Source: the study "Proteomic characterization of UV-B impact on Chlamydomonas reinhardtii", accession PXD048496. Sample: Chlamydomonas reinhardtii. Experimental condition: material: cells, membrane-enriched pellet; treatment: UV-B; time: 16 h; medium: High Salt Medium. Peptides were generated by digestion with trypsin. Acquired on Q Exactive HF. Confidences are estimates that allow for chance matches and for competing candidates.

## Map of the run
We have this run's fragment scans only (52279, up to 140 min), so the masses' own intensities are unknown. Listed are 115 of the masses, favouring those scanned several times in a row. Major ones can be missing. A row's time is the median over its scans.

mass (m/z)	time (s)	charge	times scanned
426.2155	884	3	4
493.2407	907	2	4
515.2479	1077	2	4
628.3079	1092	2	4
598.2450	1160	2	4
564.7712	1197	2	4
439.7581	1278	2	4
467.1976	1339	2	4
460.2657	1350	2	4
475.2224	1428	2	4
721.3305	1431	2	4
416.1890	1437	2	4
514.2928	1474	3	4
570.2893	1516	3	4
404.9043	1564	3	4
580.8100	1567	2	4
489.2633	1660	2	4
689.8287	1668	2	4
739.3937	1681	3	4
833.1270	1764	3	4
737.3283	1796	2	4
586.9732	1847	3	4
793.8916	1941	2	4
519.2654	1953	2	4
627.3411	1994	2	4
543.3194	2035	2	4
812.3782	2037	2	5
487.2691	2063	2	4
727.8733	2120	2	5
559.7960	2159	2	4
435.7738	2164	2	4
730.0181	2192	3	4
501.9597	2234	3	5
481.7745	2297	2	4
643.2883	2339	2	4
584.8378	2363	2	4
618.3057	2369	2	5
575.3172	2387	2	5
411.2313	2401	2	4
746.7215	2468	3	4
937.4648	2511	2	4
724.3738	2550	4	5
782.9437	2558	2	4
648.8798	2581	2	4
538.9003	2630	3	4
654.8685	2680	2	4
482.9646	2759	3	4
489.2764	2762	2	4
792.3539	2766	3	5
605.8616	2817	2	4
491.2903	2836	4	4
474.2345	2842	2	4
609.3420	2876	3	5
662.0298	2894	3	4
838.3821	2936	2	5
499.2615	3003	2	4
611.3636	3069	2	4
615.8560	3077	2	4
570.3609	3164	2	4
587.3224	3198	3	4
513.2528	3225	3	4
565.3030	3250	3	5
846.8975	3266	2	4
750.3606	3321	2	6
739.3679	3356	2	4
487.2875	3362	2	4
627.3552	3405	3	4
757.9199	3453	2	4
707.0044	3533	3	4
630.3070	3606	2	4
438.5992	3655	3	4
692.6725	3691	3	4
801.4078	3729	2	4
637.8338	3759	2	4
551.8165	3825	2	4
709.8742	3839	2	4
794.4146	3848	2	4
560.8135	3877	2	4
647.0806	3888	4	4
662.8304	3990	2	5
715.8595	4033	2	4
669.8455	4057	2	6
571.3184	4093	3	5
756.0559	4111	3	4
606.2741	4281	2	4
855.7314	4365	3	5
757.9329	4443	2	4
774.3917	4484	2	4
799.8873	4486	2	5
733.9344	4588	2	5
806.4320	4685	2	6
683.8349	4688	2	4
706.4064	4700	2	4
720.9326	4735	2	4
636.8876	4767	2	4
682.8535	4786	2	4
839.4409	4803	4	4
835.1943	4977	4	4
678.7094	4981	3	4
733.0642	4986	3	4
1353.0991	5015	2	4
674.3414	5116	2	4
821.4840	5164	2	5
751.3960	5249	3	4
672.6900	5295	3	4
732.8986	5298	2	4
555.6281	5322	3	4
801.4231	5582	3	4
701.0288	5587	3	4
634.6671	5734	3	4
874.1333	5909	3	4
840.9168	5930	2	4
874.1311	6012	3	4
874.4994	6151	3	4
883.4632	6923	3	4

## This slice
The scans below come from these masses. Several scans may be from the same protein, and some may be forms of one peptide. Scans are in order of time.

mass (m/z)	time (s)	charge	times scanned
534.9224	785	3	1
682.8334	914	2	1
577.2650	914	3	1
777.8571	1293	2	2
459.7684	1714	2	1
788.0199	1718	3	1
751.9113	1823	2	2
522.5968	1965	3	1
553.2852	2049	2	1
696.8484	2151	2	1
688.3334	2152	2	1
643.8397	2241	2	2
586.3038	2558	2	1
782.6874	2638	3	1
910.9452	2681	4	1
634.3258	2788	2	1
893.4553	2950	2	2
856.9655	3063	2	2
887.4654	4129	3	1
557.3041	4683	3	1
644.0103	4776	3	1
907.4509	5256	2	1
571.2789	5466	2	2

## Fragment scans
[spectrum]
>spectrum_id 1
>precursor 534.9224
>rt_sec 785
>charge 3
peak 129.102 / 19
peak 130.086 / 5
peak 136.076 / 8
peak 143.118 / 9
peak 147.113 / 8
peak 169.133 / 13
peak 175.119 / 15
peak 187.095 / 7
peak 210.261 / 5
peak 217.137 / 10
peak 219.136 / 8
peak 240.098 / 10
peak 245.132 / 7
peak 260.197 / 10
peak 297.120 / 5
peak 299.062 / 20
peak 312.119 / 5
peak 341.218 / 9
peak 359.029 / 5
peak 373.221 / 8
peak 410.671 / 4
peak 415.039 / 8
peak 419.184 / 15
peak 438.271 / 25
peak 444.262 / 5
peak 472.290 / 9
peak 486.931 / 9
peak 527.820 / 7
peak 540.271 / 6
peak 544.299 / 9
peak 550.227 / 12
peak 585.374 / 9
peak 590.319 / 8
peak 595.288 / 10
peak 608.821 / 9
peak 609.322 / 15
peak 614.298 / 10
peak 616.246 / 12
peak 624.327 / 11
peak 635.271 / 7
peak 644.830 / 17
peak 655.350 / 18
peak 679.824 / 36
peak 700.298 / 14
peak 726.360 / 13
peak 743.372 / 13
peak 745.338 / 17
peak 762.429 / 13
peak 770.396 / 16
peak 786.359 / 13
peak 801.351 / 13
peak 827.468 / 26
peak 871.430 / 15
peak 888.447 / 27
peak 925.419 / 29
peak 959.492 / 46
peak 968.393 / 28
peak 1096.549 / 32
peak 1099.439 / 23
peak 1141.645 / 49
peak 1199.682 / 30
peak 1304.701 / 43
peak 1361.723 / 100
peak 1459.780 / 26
Peptide call: LMMMHANNREDIK
Estimated probability: 99%
From: Elongation factor G, chloroplastic (CHLRE_02g076250v5, A0A2K3E076)
Marked peaks:
129.102 → y1-H2O
130.086 → y1-NH3
147.113 → y1
217.137 → a2
245.132 → b2
260.197 → y2
614.298 → y10 2+
679.824 → y11 2+
745.338 → y12 2+
871.430 → y7-NH3
888.447 → y7
959.492 → y8
1096.549 → y9

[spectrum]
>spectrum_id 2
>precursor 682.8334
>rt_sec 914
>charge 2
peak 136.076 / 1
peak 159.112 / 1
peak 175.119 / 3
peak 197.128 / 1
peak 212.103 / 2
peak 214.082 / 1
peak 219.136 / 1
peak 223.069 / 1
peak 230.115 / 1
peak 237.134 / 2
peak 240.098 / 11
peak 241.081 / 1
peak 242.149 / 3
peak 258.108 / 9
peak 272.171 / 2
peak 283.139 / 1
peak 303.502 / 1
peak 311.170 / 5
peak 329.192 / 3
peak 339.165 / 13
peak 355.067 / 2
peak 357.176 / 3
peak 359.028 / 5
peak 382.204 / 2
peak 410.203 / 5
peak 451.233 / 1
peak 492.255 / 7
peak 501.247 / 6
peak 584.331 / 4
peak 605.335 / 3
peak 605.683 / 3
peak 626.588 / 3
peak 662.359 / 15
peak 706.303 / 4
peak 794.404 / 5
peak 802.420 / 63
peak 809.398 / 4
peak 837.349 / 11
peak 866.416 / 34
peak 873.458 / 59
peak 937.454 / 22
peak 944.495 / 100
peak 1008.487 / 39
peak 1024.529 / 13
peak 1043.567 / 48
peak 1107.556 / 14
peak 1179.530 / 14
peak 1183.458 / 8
Peptide call: EQVAAGM[Oxidation]GIYGPR
Estimated probability: 99%
From: Sedoheptulose-1,7-bisphosphatase, chloroplastic (CSBP, P46284)
Marked peaks:
136.076 → immonium Y
175.119 → y1
230.115 → a2
240.098 → b2-H2O
241.081 → b2-NH3
242.149 → VAA internal
258.108 → b2
272.171 → y2
329.192 → y3
339.165 → b3-H2O
357.176 → b3
410.203 → b4-H2O
492.255 → y4
605.335 → y5
662.359 → y6
802.420 → y8-CH4SO
809.398 → y7
866.416 → y8
873.458 → y9-CH4SO
937.454 → y9
944.495 → y10-CH4SO
1008.487 → y10
1043.567 → y11-CH4SO
1107.556 → y11

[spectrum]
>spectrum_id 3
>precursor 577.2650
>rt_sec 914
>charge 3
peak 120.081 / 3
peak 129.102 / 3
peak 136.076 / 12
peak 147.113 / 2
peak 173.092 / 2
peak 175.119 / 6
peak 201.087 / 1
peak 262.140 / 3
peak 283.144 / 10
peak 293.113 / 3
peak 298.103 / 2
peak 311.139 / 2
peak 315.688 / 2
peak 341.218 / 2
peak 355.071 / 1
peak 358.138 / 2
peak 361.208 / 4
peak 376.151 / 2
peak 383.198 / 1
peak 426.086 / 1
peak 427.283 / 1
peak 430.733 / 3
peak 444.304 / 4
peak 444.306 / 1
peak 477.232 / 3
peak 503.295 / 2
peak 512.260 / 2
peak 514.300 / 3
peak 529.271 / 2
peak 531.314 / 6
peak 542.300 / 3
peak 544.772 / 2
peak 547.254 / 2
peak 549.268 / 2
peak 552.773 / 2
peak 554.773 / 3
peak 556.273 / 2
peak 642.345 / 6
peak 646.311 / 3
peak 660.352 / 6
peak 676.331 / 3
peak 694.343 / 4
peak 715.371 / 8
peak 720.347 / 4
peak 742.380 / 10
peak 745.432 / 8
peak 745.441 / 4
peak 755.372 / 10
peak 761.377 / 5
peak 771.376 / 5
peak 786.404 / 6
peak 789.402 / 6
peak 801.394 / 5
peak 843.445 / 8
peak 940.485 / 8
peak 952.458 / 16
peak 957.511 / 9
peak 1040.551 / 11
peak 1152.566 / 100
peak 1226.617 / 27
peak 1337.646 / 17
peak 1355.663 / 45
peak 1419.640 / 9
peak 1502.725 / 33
Peptide call: YFEGEM[Oxidation]PDEATIRR
Estimated probability: 99%
From: Elongation factor G, chloroplastic (CHLRE_02g076250v5, A0A2K3E076)
Marked peaks:
120.081 → immonium F
136.076 → immonium Y
175.119 → y1
283.144 → a2
311.139 → b2
430.733 → y7 2+
444.304 → y3
552.773 → y9 2+
745.432 → y6
940.485 → y8-NH3
957.511 → y8
1040.551 → y9-CH4SO
1226.617 → y11-CH4SO
1355.663 → y12-CH4SO
1502.725 → y13-CH4SO

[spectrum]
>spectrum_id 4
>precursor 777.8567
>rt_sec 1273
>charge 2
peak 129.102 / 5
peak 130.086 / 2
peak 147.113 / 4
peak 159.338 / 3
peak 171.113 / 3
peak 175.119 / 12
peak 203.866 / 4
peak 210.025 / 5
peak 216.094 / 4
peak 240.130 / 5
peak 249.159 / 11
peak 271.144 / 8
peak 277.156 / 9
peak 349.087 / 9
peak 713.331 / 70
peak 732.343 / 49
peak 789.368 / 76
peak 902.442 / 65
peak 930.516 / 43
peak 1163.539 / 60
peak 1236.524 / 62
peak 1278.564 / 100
Peptide call: no peptide assigned

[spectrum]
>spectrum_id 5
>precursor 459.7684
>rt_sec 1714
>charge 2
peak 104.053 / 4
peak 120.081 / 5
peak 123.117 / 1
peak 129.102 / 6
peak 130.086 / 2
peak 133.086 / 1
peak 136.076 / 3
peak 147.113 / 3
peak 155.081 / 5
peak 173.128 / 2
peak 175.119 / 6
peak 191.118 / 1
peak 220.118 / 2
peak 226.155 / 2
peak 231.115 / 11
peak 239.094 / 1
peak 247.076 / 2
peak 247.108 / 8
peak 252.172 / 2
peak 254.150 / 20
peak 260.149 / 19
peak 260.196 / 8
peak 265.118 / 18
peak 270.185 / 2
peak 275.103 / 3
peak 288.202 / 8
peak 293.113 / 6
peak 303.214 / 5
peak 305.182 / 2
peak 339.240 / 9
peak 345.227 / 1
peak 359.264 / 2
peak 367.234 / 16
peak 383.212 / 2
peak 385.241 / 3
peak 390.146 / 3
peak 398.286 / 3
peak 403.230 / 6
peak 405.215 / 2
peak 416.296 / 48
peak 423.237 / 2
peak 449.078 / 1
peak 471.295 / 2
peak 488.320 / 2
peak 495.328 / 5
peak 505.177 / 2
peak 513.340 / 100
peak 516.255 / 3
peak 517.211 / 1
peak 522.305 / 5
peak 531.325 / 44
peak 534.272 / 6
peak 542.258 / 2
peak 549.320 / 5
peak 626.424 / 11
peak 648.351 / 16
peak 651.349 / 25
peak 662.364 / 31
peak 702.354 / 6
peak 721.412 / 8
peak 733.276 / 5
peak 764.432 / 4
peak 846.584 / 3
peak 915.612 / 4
Peptide call: EYIPGVLK
Estimated probability: 98%
From: Elongation factor G, chloroplastic (CHLRE_02g076250v5, A0A2K3E076)
Marked peaks:
129.102 → y1-H2O
130.086 → y1-NH3
136.076 → immonium Y
147.113 → y1
254.150 → PGV internal
260.196 → y2
265.118 → a2
275.103 → b2-H2O
293.113 → b2
359.264 → y3
367.234 → IPGV internal
513.340 → y5
542.258 → b5-H2O
626.424 → y6

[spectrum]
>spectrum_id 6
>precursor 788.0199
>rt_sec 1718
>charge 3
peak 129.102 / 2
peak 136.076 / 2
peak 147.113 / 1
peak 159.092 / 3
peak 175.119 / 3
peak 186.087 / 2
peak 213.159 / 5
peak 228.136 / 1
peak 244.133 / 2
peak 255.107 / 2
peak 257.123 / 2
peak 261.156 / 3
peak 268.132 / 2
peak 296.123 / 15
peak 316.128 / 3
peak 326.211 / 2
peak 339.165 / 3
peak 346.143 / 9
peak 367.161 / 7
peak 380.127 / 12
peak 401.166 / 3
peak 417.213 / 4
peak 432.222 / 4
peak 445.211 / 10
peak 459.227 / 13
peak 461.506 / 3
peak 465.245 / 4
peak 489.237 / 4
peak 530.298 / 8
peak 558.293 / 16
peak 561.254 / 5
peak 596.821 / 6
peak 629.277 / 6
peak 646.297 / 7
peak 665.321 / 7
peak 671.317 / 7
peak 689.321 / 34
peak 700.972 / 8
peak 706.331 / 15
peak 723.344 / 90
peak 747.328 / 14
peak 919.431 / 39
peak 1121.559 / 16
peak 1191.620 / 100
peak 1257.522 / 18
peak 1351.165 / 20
Peptide call: IGEVHEGTATM[Oxidation]DWMVQEQER
Estimated probability: 90%
From: Elongation factor G, chloroplastic (CHLRE_02g076250v5, A0A2K3E076)
Marked peaks:
159.092 → immonium W
175.119 → y1
432.222 → y3
489.237 → b10-H2O 2+
561.254 → y4
629.277 → b12 2+
665.321 → b6
671.317 → y5-H2O
689.321 → y5
919.431 → y7
1257.522 → b12

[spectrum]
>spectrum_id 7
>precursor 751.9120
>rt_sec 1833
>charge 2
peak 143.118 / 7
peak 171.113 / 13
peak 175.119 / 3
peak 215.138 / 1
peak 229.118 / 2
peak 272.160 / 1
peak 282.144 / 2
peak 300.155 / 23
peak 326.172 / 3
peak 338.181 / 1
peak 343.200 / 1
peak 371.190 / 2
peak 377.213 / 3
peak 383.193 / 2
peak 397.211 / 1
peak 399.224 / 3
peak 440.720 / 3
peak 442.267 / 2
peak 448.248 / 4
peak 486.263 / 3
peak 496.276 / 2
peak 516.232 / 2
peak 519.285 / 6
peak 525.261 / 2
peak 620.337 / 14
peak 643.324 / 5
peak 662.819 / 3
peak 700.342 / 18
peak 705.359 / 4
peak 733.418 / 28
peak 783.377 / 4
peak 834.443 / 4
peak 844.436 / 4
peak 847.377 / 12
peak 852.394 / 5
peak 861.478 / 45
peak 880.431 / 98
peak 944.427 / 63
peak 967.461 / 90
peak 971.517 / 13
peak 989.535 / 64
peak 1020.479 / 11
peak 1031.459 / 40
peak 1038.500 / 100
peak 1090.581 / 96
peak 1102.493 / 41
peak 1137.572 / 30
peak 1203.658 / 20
Peptide call: VAELTQQLTAATTR
Estimated probability: 99%
From: Uncharacterized protein (CHLRE_17g707900v5, A8IR98)
Marked peaks:
143.118 → a2
171.113 → b2
175.119 → y1
272.160 → a3
282.144 → b3-H2O
300.155 → b3
377.213 → y3
448.248 → y4
486.263 → y9-H2O 2+
496.276 → b5-H2O
519.285 → y5
620.337 → y6
733.418 → y7
861.478 → y8
971.517 → y9-H2O
989.535 → y9
1090.581 → y10
1203.658 → y11

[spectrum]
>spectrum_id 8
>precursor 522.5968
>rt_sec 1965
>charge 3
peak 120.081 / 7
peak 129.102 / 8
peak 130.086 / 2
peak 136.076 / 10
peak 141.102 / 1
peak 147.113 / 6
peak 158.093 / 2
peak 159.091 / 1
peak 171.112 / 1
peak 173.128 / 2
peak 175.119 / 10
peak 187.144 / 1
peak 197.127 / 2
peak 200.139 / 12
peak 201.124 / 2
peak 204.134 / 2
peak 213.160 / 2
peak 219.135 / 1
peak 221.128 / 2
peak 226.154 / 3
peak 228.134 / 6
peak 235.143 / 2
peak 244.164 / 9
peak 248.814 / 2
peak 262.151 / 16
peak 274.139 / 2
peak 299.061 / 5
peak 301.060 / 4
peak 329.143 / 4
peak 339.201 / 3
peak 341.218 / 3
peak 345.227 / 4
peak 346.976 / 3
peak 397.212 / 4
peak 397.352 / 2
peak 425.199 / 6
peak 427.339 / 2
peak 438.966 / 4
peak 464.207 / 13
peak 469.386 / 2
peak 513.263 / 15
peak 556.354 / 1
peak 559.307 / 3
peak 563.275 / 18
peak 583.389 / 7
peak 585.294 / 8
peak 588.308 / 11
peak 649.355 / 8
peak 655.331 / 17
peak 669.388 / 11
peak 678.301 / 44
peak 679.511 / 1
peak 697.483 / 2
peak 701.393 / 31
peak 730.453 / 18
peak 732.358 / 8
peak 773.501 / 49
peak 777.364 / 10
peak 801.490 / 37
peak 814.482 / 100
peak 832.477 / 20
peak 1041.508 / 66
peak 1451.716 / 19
Peptide call: LAQEAIYVDVSDSR
Estimated probability: 99%
From: Uncharacterized protein (CHLRE_09g411200v5, A8J4Q7)
Marked peaks:
136.076 → immonium Y
158.093 → y1-NH3
175.119 → y1
262.151 → y2
329.143 → AQE internal
425.199 → b4-NH3
464.207 → y4
513.263 → b5
563.275 → y5
678.301 → y6
777.364 → y7

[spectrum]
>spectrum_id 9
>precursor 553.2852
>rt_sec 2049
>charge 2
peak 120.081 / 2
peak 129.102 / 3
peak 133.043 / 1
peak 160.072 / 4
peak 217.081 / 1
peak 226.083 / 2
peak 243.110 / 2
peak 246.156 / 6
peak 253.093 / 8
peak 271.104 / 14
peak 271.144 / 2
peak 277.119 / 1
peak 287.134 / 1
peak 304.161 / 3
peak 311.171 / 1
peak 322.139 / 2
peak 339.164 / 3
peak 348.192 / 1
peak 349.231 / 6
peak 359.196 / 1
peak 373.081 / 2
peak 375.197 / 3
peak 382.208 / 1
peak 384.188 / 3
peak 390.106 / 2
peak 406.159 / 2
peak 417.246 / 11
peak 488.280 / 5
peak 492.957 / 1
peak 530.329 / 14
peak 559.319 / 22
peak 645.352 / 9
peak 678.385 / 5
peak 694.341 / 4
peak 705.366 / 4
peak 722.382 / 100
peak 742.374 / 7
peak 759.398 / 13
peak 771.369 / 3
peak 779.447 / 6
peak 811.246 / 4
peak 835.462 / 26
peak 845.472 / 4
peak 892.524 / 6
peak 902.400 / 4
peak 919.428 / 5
Peptide call: [Formyl]-NQIYAIEAR
Estimated probability: 90%
From: Uncharacterized protein (CHLRE_09g411200v5, A8J4Q7)
Marked peaks:
243.110 → a2
246.156 → y2
253.093 → b2-H2O
271.104 → b2
348.192 → IYA internal
375.197 → y3
384.188 → b3
488.280 → y4
559.319 → y5
722.382 → y6
835.462 → y7

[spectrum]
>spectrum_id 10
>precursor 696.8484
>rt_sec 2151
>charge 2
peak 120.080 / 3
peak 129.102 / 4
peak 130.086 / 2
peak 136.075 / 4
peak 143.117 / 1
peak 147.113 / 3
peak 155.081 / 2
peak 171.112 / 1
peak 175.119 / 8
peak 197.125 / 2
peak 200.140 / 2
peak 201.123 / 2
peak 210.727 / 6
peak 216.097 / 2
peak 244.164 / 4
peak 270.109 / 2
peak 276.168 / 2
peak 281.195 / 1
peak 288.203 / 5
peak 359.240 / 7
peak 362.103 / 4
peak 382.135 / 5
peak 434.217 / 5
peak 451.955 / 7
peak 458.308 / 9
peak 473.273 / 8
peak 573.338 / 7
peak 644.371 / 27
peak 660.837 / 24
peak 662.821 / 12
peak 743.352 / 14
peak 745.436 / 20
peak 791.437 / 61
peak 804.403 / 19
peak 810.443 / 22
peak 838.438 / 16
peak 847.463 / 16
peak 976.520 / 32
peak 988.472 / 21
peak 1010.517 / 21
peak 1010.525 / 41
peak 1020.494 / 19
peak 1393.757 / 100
Peptide call: QSGGSGQFADVAIR
Estimated probability: 99%
From: Elongation factor G, chloroplastic (CHLRE_02g076250v5, A0A2K3E076)
Marked peaks:
120.080 → immonium F
175.119 → y1
216.097 → b2
288.203 → y2
359.240 → y3
458.308 → y4
573.338 → y5
644.371 → y6
791.437 → y7
976.520 → y9

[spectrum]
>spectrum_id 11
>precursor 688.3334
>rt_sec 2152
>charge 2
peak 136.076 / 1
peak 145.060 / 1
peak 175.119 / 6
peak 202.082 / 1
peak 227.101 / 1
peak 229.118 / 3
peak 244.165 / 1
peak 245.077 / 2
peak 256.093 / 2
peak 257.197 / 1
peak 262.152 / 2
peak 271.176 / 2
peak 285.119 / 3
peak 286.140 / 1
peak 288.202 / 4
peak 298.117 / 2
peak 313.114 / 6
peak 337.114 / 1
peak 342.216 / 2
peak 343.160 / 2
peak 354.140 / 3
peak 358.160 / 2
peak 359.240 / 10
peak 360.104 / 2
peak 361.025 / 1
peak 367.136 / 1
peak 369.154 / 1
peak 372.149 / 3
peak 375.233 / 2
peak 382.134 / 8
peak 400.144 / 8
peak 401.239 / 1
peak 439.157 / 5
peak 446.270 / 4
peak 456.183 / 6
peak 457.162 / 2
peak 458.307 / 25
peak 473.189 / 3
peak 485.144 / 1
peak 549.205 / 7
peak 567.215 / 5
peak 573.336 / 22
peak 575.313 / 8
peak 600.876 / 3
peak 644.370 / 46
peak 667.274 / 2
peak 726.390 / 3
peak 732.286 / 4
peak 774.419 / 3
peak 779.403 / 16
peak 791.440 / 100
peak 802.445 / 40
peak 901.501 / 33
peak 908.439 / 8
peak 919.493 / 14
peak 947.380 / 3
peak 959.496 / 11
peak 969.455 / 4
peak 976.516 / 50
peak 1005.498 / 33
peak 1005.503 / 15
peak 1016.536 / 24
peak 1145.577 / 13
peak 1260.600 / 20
Against scan 10, this peptide measures about 17.03 Da lighter. Shared peaks include scan 10's y1, y2, y3, y4, y5, y6, y7 and y9.
Peptide call: [Gln->pyro-Glu]-QSGGSGQFADVAIR
Estimated probability: 99%
From: Elongation factor G, chloroplastic (CHLRE_02g076250v5, A0A2K3E076)
Marked peaks:
145.060 → SG internal
175.119 → y1
202.082 → SGG internal
256.093 → b3
271.176 → y2-NH3
285.119 → a4
286.140 → ADV internal
288.202 → y2
313.114 → b4
342.216 → y3-NH3
359.240 → y3
372.149 → a5
382.134 → b5-H2O
400.144 → b5
439.157 → b6-H2O
457.162 → b6
458.307 → y4
567.215 → b7-H2O
573.336 → y5
644.370 → y6
732.286 → b8
774.419 → y7-NH3
791.440 → y7
919.493 → y8
959.496 → y9-NH3
976.516 → y9

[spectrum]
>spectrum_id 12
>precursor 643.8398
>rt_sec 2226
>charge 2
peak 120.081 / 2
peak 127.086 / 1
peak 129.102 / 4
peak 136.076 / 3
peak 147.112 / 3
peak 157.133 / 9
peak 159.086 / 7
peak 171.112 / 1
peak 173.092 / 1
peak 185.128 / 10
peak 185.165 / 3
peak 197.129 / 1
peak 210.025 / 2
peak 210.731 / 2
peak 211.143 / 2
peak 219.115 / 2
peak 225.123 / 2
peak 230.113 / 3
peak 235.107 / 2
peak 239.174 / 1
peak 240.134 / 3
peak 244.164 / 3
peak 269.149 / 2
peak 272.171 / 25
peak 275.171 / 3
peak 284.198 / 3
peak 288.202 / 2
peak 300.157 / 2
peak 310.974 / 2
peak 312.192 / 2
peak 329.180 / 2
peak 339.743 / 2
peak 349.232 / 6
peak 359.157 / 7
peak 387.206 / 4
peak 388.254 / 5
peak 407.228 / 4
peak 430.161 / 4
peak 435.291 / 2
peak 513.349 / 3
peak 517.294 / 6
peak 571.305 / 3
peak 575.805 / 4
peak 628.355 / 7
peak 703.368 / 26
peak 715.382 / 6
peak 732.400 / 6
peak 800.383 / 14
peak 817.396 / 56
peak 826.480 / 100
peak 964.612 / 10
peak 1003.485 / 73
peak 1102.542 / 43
Peptide call: AIVWNGEELGAK
Estimated probability: 99%
From: Elongation factor G, chloroplastic (CHLRE_02g076250v5, A0A2K3E076)
Marked peaks:
129.102 → y1-H2O
147.112 → y1
157.133 → a2
171.112 → LG internal
185.128 → b2
275.171 → y3
284.198 → b3
300.157 → ELG internal
388.254 → y4
517.294 → y5
703.368 → y7
800.383 → y8-NH3
817.396 → y8
1003.485 → y9
1102.542 → y10

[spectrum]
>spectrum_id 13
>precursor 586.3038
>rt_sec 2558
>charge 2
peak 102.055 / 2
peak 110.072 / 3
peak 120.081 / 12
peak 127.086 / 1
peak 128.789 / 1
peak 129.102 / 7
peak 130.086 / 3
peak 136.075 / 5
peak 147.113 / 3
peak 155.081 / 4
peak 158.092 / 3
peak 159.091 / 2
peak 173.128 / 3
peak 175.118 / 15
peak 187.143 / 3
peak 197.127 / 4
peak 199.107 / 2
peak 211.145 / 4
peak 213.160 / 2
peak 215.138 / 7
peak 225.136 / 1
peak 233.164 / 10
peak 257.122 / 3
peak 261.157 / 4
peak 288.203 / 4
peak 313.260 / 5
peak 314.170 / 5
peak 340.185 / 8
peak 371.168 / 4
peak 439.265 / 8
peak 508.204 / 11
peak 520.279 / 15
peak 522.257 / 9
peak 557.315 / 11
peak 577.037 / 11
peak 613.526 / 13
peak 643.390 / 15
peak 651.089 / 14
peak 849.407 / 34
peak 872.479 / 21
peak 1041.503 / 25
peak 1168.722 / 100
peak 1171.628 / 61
Peptide call: not identified

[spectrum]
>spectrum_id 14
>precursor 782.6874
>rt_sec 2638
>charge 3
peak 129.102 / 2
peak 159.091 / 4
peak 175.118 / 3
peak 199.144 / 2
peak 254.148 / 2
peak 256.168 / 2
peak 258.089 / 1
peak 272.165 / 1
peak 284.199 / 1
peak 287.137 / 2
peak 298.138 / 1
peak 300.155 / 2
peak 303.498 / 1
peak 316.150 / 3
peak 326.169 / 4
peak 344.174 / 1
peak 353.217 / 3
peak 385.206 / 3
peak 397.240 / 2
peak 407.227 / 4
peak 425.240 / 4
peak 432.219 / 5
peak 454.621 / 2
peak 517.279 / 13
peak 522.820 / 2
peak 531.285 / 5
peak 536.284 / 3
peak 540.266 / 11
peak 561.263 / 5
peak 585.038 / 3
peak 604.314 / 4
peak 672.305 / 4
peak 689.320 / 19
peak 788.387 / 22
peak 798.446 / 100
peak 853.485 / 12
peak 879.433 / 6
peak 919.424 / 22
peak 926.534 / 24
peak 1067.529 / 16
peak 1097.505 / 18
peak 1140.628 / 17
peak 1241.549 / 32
Relative to scan 6, this peptide measures about 16.00 Da lighter. Recurring here: that scan's y1, y3, y4, y5 and y7. Moved by the same mass: that scan's b12 to 1241.549.
Peptide call: IGEVHEGTATMDWMVQEQER
Estimated probability: 90%
From: Elongation factor G, chloroplastic (CHLRE_02g076250v5, A0A2K3E076)
Marked peaks:
159.091 → immonium W
175.118 → y1
287.137 → y2-NH3
300.155 → b3
432.219 → y3
536.284 → b5
561.263 → y4
689.320 → y5
788.387 → y6
919.424 → y7
1241.549 → b12
Likely co-fragmented peptide: VVGEITSGAFSPC[Carbamidomethyl]LK [z=2] - b2 199.144, b4 385.206, y4 517.279, y5 604.314, y8 879.433

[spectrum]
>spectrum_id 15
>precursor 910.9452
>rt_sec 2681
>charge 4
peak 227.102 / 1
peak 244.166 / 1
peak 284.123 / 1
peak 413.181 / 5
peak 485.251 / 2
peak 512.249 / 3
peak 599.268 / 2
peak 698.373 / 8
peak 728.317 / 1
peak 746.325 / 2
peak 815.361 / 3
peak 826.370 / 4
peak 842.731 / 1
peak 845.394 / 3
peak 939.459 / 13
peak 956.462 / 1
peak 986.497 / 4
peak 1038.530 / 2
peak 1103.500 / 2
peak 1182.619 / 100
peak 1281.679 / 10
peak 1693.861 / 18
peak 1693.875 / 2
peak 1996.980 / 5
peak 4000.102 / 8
Peptide call: ATEESVEVKPVASTSESSEPEWVPVC[Carbamidomethyl]KPEDLPK
Estimated probability: 90%
From: Uncharacterized protein (CHLRE_09g411200v5, A8J4Q7)
Marked peaks:
227.102 → EP internal
244.166 → y2
284.123 → b3-H2O
413.181 → PEW internal
485.251 → PVC[Carbamidomethyl]K internal
512.249 → PEWV internal
599.268 → b6-H2O
698.373 → y6
728.317 → b7-H2O
746.325 → b7
845.394 → b8
956.462 → b9-NH3
986.497 → y8
1182.619 → y10
1281.679 → y11
1693.861 → y14
1996.980 → y17

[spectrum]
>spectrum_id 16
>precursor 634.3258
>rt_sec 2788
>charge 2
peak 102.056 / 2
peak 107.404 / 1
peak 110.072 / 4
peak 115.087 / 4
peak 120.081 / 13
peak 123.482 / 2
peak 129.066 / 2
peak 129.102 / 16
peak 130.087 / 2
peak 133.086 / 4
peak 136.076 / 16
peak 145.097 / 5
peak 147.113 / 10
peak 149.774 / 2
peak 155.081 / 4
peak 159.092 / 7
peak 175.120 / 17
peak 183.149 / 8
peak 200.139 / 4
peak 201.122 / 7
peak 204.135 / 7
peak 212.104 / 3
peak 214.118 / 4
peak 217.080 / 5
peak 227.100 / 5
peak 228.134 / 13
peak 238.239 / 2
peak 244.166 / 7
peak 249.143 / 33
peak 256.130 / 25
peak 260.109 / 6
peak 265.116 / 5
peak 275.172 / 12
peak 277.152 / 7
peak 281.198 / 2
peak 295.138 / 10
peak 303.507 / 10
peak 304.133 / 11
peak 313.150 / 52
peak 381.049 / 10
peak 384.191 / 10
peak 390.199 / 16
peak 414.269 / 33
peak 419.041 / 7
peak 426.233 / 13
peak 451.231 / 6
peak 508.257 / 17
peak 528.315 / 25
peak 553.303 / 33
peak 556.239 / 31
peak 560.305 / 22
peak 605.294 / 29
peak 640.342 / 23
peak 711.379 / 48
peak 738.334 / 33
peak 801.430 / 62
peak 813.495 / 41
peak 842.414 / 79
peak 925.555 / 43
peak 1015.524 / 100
Peptide call: [Formyl]-NIGIMAHIDAGK
Estimated probability: 85%
From: Elongation factor G, chloroplastic (CHLRE_02g076250v5, A0A2K3E076)
Marked peaks:
110.072 → immonium H
129.102 → y1-H2O
130.087 → y1-NH3
147.113 → y1
204.135 → y2
228.134 → a2
256.130 → b2
275.172 → y3
295.138 → b3-H2O
313.150 → b3
390.199 → y4
426.233 → b4
640.342 → y6
711.379 → y7
842.414 → y8

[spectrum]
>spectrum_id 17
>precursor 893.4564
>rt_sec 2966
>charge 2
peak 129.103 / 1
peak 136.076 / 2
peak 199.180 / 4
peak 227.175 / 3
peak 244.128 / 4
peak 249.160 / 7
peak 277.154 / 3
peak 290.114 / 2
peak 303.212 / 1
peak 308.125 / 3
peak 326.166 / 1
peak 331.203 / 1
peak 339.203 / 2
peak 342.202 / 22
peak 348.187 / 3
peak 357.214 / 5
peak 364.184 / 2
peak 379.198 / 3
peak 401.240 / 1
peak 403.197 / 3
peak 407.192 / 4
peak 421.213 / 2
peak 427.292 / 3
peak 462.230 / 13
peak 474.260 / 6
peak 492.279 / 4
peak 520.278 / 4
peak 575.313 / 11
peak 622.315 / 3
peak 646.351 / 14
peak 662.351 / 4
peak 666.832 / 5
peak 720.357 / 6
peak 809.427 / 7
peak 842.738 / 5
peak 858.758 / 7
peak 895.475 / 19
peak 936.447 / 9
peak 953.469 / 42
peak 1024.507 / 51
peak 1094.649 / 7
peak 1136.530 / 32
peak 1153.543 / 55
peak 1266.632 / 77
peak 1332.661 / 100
Peptide call: IYSGVLEAGSYALNSNK
Estimated probability: 99%
From: Elongation factor G, chloroplastic (CHLRE_02g076250v5, A0A2K3E076)
Marked peaks:
129.103 → y1-H2O
136.076 → immonium Y
244.128 → y2-NH3
249.160 → a2
277.154 → b2
290.114 → YSG-H2O internal
308.125 → YSG internal
342.202 → VLE internal
348.187 → y3
357.214 → SGVL internal
364.184 → b3
403.197 → b4-H2O
407.192 → YSGV internal
421.213 → b4
462.230 → y4
492.279 → a5
520.278 → b5
575.313 → y5
646.351 → y6
936.447 → y9-NH3
953.469 → y9
1024.507 → y10
1136.530 → y11-NH3
1153.543 → y11
1266.632 → y12

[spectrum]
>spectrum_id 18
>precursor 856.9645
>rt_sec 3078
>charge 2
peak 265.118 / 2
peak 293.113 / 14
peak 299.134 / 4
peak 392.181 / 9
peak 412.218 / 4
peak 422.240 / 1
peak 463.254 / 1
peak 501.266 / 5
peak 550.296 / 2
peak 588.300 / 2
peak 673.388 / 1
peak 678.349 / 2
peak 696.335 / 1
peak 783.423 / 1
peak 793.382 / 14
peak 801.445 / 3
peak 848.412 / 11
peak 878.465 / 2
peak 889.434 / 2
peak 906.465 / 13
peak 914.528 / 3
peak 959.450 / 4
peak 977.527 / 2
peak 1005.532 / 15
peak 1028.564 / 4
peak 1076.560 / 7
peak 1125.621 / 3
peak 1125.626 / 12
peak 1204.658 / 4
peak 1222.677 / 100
Peptide call: YEVVPPNIQQDIVAK
Estimated probability: 99%
From: Elongation factor G, chloroplastic (CHLRE_02g076250v5, A0A2K3E076)
Marked peaks:
265.118 → a2
293.113 → b2
392.181 → b3
422.240 → PPNI internal
550.296 → PPNIQ internal
588.300 → b5
673.388 → y6
801.445 → y7
914.528 → y8
1028.564 → y9
1125.626 → y10
1204.658 → y11-H2O
1222.677 → y11

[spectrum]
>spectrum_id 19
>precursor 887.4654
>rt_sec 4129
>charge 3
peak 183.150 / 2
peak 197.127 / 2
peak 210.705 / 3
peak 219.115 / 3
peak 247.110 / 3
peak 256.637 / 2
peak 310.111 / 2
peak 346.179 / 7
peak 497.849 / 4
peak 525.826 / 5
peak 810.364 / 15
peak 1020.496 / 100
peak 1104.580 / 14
Peptide call: M[Oxidation]VVSNLGAKPLC[Carbamidomethyl]IQIPIGSEDQFK
Estimated probability: 60%
From: Elongation factor G, chloroplastic (CHLRE_02g076250v5, A0A2K3E076), if the peptide is right
Marked peaks:
219.115 → a2
247.110 → b2
346.179 → b3
810.364 → y7
1020.496 → y9

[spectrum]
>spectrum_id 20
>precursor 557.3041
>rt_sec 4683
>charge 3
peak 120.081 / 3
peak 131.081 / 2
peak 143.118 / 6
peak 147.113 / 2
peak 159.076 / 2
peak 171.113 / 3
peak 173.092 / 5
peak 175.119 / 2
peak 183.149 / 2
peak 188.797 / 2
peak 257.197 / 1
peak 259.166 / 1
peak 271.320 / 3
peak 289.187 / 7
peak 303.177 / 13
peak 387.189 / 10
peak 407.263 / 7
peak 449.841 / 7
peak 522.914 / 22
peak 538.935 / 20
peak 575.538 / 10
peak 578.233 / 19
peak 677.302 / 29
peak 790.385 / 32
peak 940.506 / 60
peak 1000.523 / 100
Peptide call: AVSALDIPILVC[Carbamidomethyl]DQR
Estimated probability: 99%
From: Sedoheptulose-1,7-bisphosphatase, chloroplastic (CSBP, P46284)
Marked peaks:
131.081 → SA-CO internal
143.118 → a2
159.076 → SA internal
171.113 → b2
175.119 → y1
303.177 → y2
387.189 → SALD internal
578.233 → y4
677.302 → y5
790.385 → y6
1000.523 → y8

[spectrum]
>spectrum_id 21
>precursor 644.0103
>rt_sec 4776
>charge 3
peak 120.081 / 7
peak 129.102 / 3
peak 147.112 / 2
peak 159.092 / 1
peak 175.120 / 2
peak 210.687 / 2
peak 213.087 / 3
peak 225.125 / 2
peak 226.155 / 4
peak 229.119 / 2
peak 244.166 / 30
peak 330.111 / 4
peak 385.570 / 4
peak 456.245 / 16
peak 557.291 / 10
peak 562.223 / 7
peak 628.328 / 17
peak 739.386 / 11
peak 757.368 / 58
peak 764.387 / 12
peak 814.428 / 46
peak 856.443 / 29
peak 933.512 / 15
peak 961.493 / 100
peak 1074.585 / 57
Peptide call: KIGDSLAEFLVEATPDPK
Estimated probability: 99%
From: Sedoheptulose-1,7-bisphosphatase, chloroplastic (CSBP, P46284)
Marked peaks:
120.081 → immonium F
129.102 → y1-H2O
147.112 → y1
213.087 → PD internal
226.155 → y2-H2O
229.119 → VE internal
244.166 → y2
456.245 → y4
557.291 → y5
628.328 → y6
757.368 → y7
814.428 → b8
856.443 → y8
961.493 → b9
1074.585 → b10

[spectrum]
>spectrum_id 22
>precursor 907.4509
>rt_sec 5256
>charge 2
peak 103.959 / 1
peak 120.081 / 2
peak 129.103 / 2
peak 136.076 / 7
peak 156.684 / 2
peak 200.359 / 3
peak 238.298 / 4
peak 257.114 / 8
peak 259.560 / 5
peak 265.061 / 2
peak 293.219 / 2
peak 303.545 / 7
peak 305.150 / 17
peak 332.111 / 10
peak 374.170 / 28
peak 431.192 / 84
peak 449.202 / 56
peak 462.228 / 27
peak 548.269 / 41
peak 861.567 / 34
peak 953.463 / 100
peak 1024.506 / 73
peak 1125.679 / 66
Peptide call: [Formyl]-IYSGVLEAGSYALNSNK
Estimated probability: 40%
From: Elongation factor G, chloroplastic (CHLRE_02g076250v5, A0A2K3E076), if the peptide is right
Marked peaks:
129.103 → y1-H2O
136.076 → immonium Y
305.150 → b2
374.170 → b3-H2O
431.192 → b4-H2O
449.202 → b4
462.228 → y4
548.269 → b5
953.463 → y9
1024.506 → y10

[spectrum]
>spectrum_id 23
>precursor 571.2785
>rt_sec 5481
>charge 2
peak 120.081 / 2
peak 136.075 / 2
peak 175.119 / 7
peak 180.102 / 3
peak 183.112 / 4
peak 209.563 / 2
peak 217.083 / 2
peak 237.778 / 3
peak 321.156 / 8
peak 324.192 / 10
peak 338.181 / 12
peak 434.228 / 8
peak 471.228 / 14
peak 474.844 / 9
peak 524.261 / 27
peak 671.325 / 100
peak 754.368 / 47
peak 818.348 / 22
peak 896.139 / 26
Peptide call: [Gln->pyro-Glu]-QVLM[Oxidation]FWYR
Estimated probability: 99%
From: Uncharacterized protein (CHLRE_09g411200v5, A8J4Q7)
Marked peaks:
120.081 → immonium F
136.075 → immonium Y
175.119 → y1
183.112 → a2
321.156 → y2-NH3
324.192 → b3
338.181 → y2
471.228 → b4
524.261 → y3
671.325 → y4
754.368 → y5-CH4SO

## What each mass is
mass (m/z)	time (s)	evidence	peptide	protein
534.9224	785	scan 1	LMMMHANNREDIK	Elongation factor G, chloroplastic (A0A2K3E076)
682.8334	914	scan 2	EQVAAGM[Oxidation]GIYGPR	CSBP
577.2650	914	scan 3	YFEGEM[Oxidation]PDEATIRR	Elongation factor G, chloroplastic (A0A2K3E076)
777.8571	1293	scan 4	no label	-
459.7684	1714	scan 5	EYIPGVLK	Elongation factor G, chloroplastic (A0A2K3E076)
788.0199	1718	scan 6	IGEVHEGTATM[Oxidation]DWMVQEQER	Elongation factor G, chloroplastic (A0A2K3E076)
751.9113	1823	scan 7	VAELTQQLTAATTR	Uncharacterized protein (A8IR98)
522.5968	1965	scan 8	LAQEAIYVDVSDSR	Uncharacterized protein (A8J4Q7)
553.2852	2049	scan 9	[Formyl]-NQIYAIEAR	Uncharacterized protein (A8J4Q7)
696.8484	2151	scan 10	QSGGSGQFADVAIR	Elongation factor G, chloroplastic (A0A2K3E076)
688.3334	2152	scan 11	[Gln->pyro-Glu]-QSGGSGQFADVAIR	Elongation factor G, chloroplastic (A0A2K3E076)
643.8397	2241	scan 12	AIVWNGEELGAK	Elongation factor G, chloroplastic (A0A2K3E076)
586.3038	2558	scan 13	no label	-
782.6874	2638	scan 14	IGEVHEGTATMDWMVQEQER	Elongation factor G, chloroplastic (A0A2K3E076)
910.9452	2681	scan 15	ATEESVEVKPVASTSESSEPEWVPVC[Carbamidomethyl]KPEDLPK	Uncharacterized protein (A8J4Q7)
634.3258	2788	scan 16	[Formyl]-NIGIMAHIDAGK	Elongation factor G, chloroplastic (A0A2K3E076)
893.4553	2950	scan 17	IYSGVLEAGSYALNSNK	Elongation factor G, chloroplastic (A0A2K3E076)
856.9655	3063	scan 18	YEVVPPNIQQDIVAK	Elongation factor G, chloroplastic (A0A2K3E076)
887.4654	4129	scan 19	M[Oxidation]VVSNLGAKPLC[Carbamidomethyl]IQIPIGSEDQFK (uncertain)	Elongation factor G, chloroplastic (A0A2K3E076), if the peptide is right
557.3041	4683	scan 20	AVSALDIPILVC[Carbamidomethyl]DQR	CSBP
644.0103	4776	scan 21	KIGDSLAEFLVEATPDPK	CSBP
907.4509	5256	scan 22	[Formyl]-IYSGVLEAGSYALNSNK (only a guess)	Elongation factor G, chloroplastic (A0A2K3E076), if the peptide is right
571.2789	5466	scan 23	[Gln->pyro-Glu]-QVLM[Oxidation]FWYR	Uncharacterized protein (A8J4Q7)

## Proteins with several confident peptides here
- Scans 1, 3, 5, 6, 10, 11, 12, 14, 16, 17 and 18: 9 peptides of Elongation factor G, chloroplastic (CHLRE_02g076250v5, A0A2K3E076). These scans cover residues 90-101, 118-137, 261-272, 308-321, 409-425, 434-446, 578-591, 615-622 and 755-769 of its 776 residues. Scans 19 and 22 may belong here too.
- Scans 2, 20 and 21: 3 peptides of Sedoheptulose-1,7-bisphosphatase, chloroplastic (CSBP, P46284). These scans cover residues 74-91, 206-218 and 344-358 of its 389 residues.
- Scans 8, 9, 15 and 23: 4 peptides of Uncharacterized protein (CHLRE_09g411200v5, A8J4Q7). These scans cover residues 54-86, 98-114 and 181-194 of its 306 residues.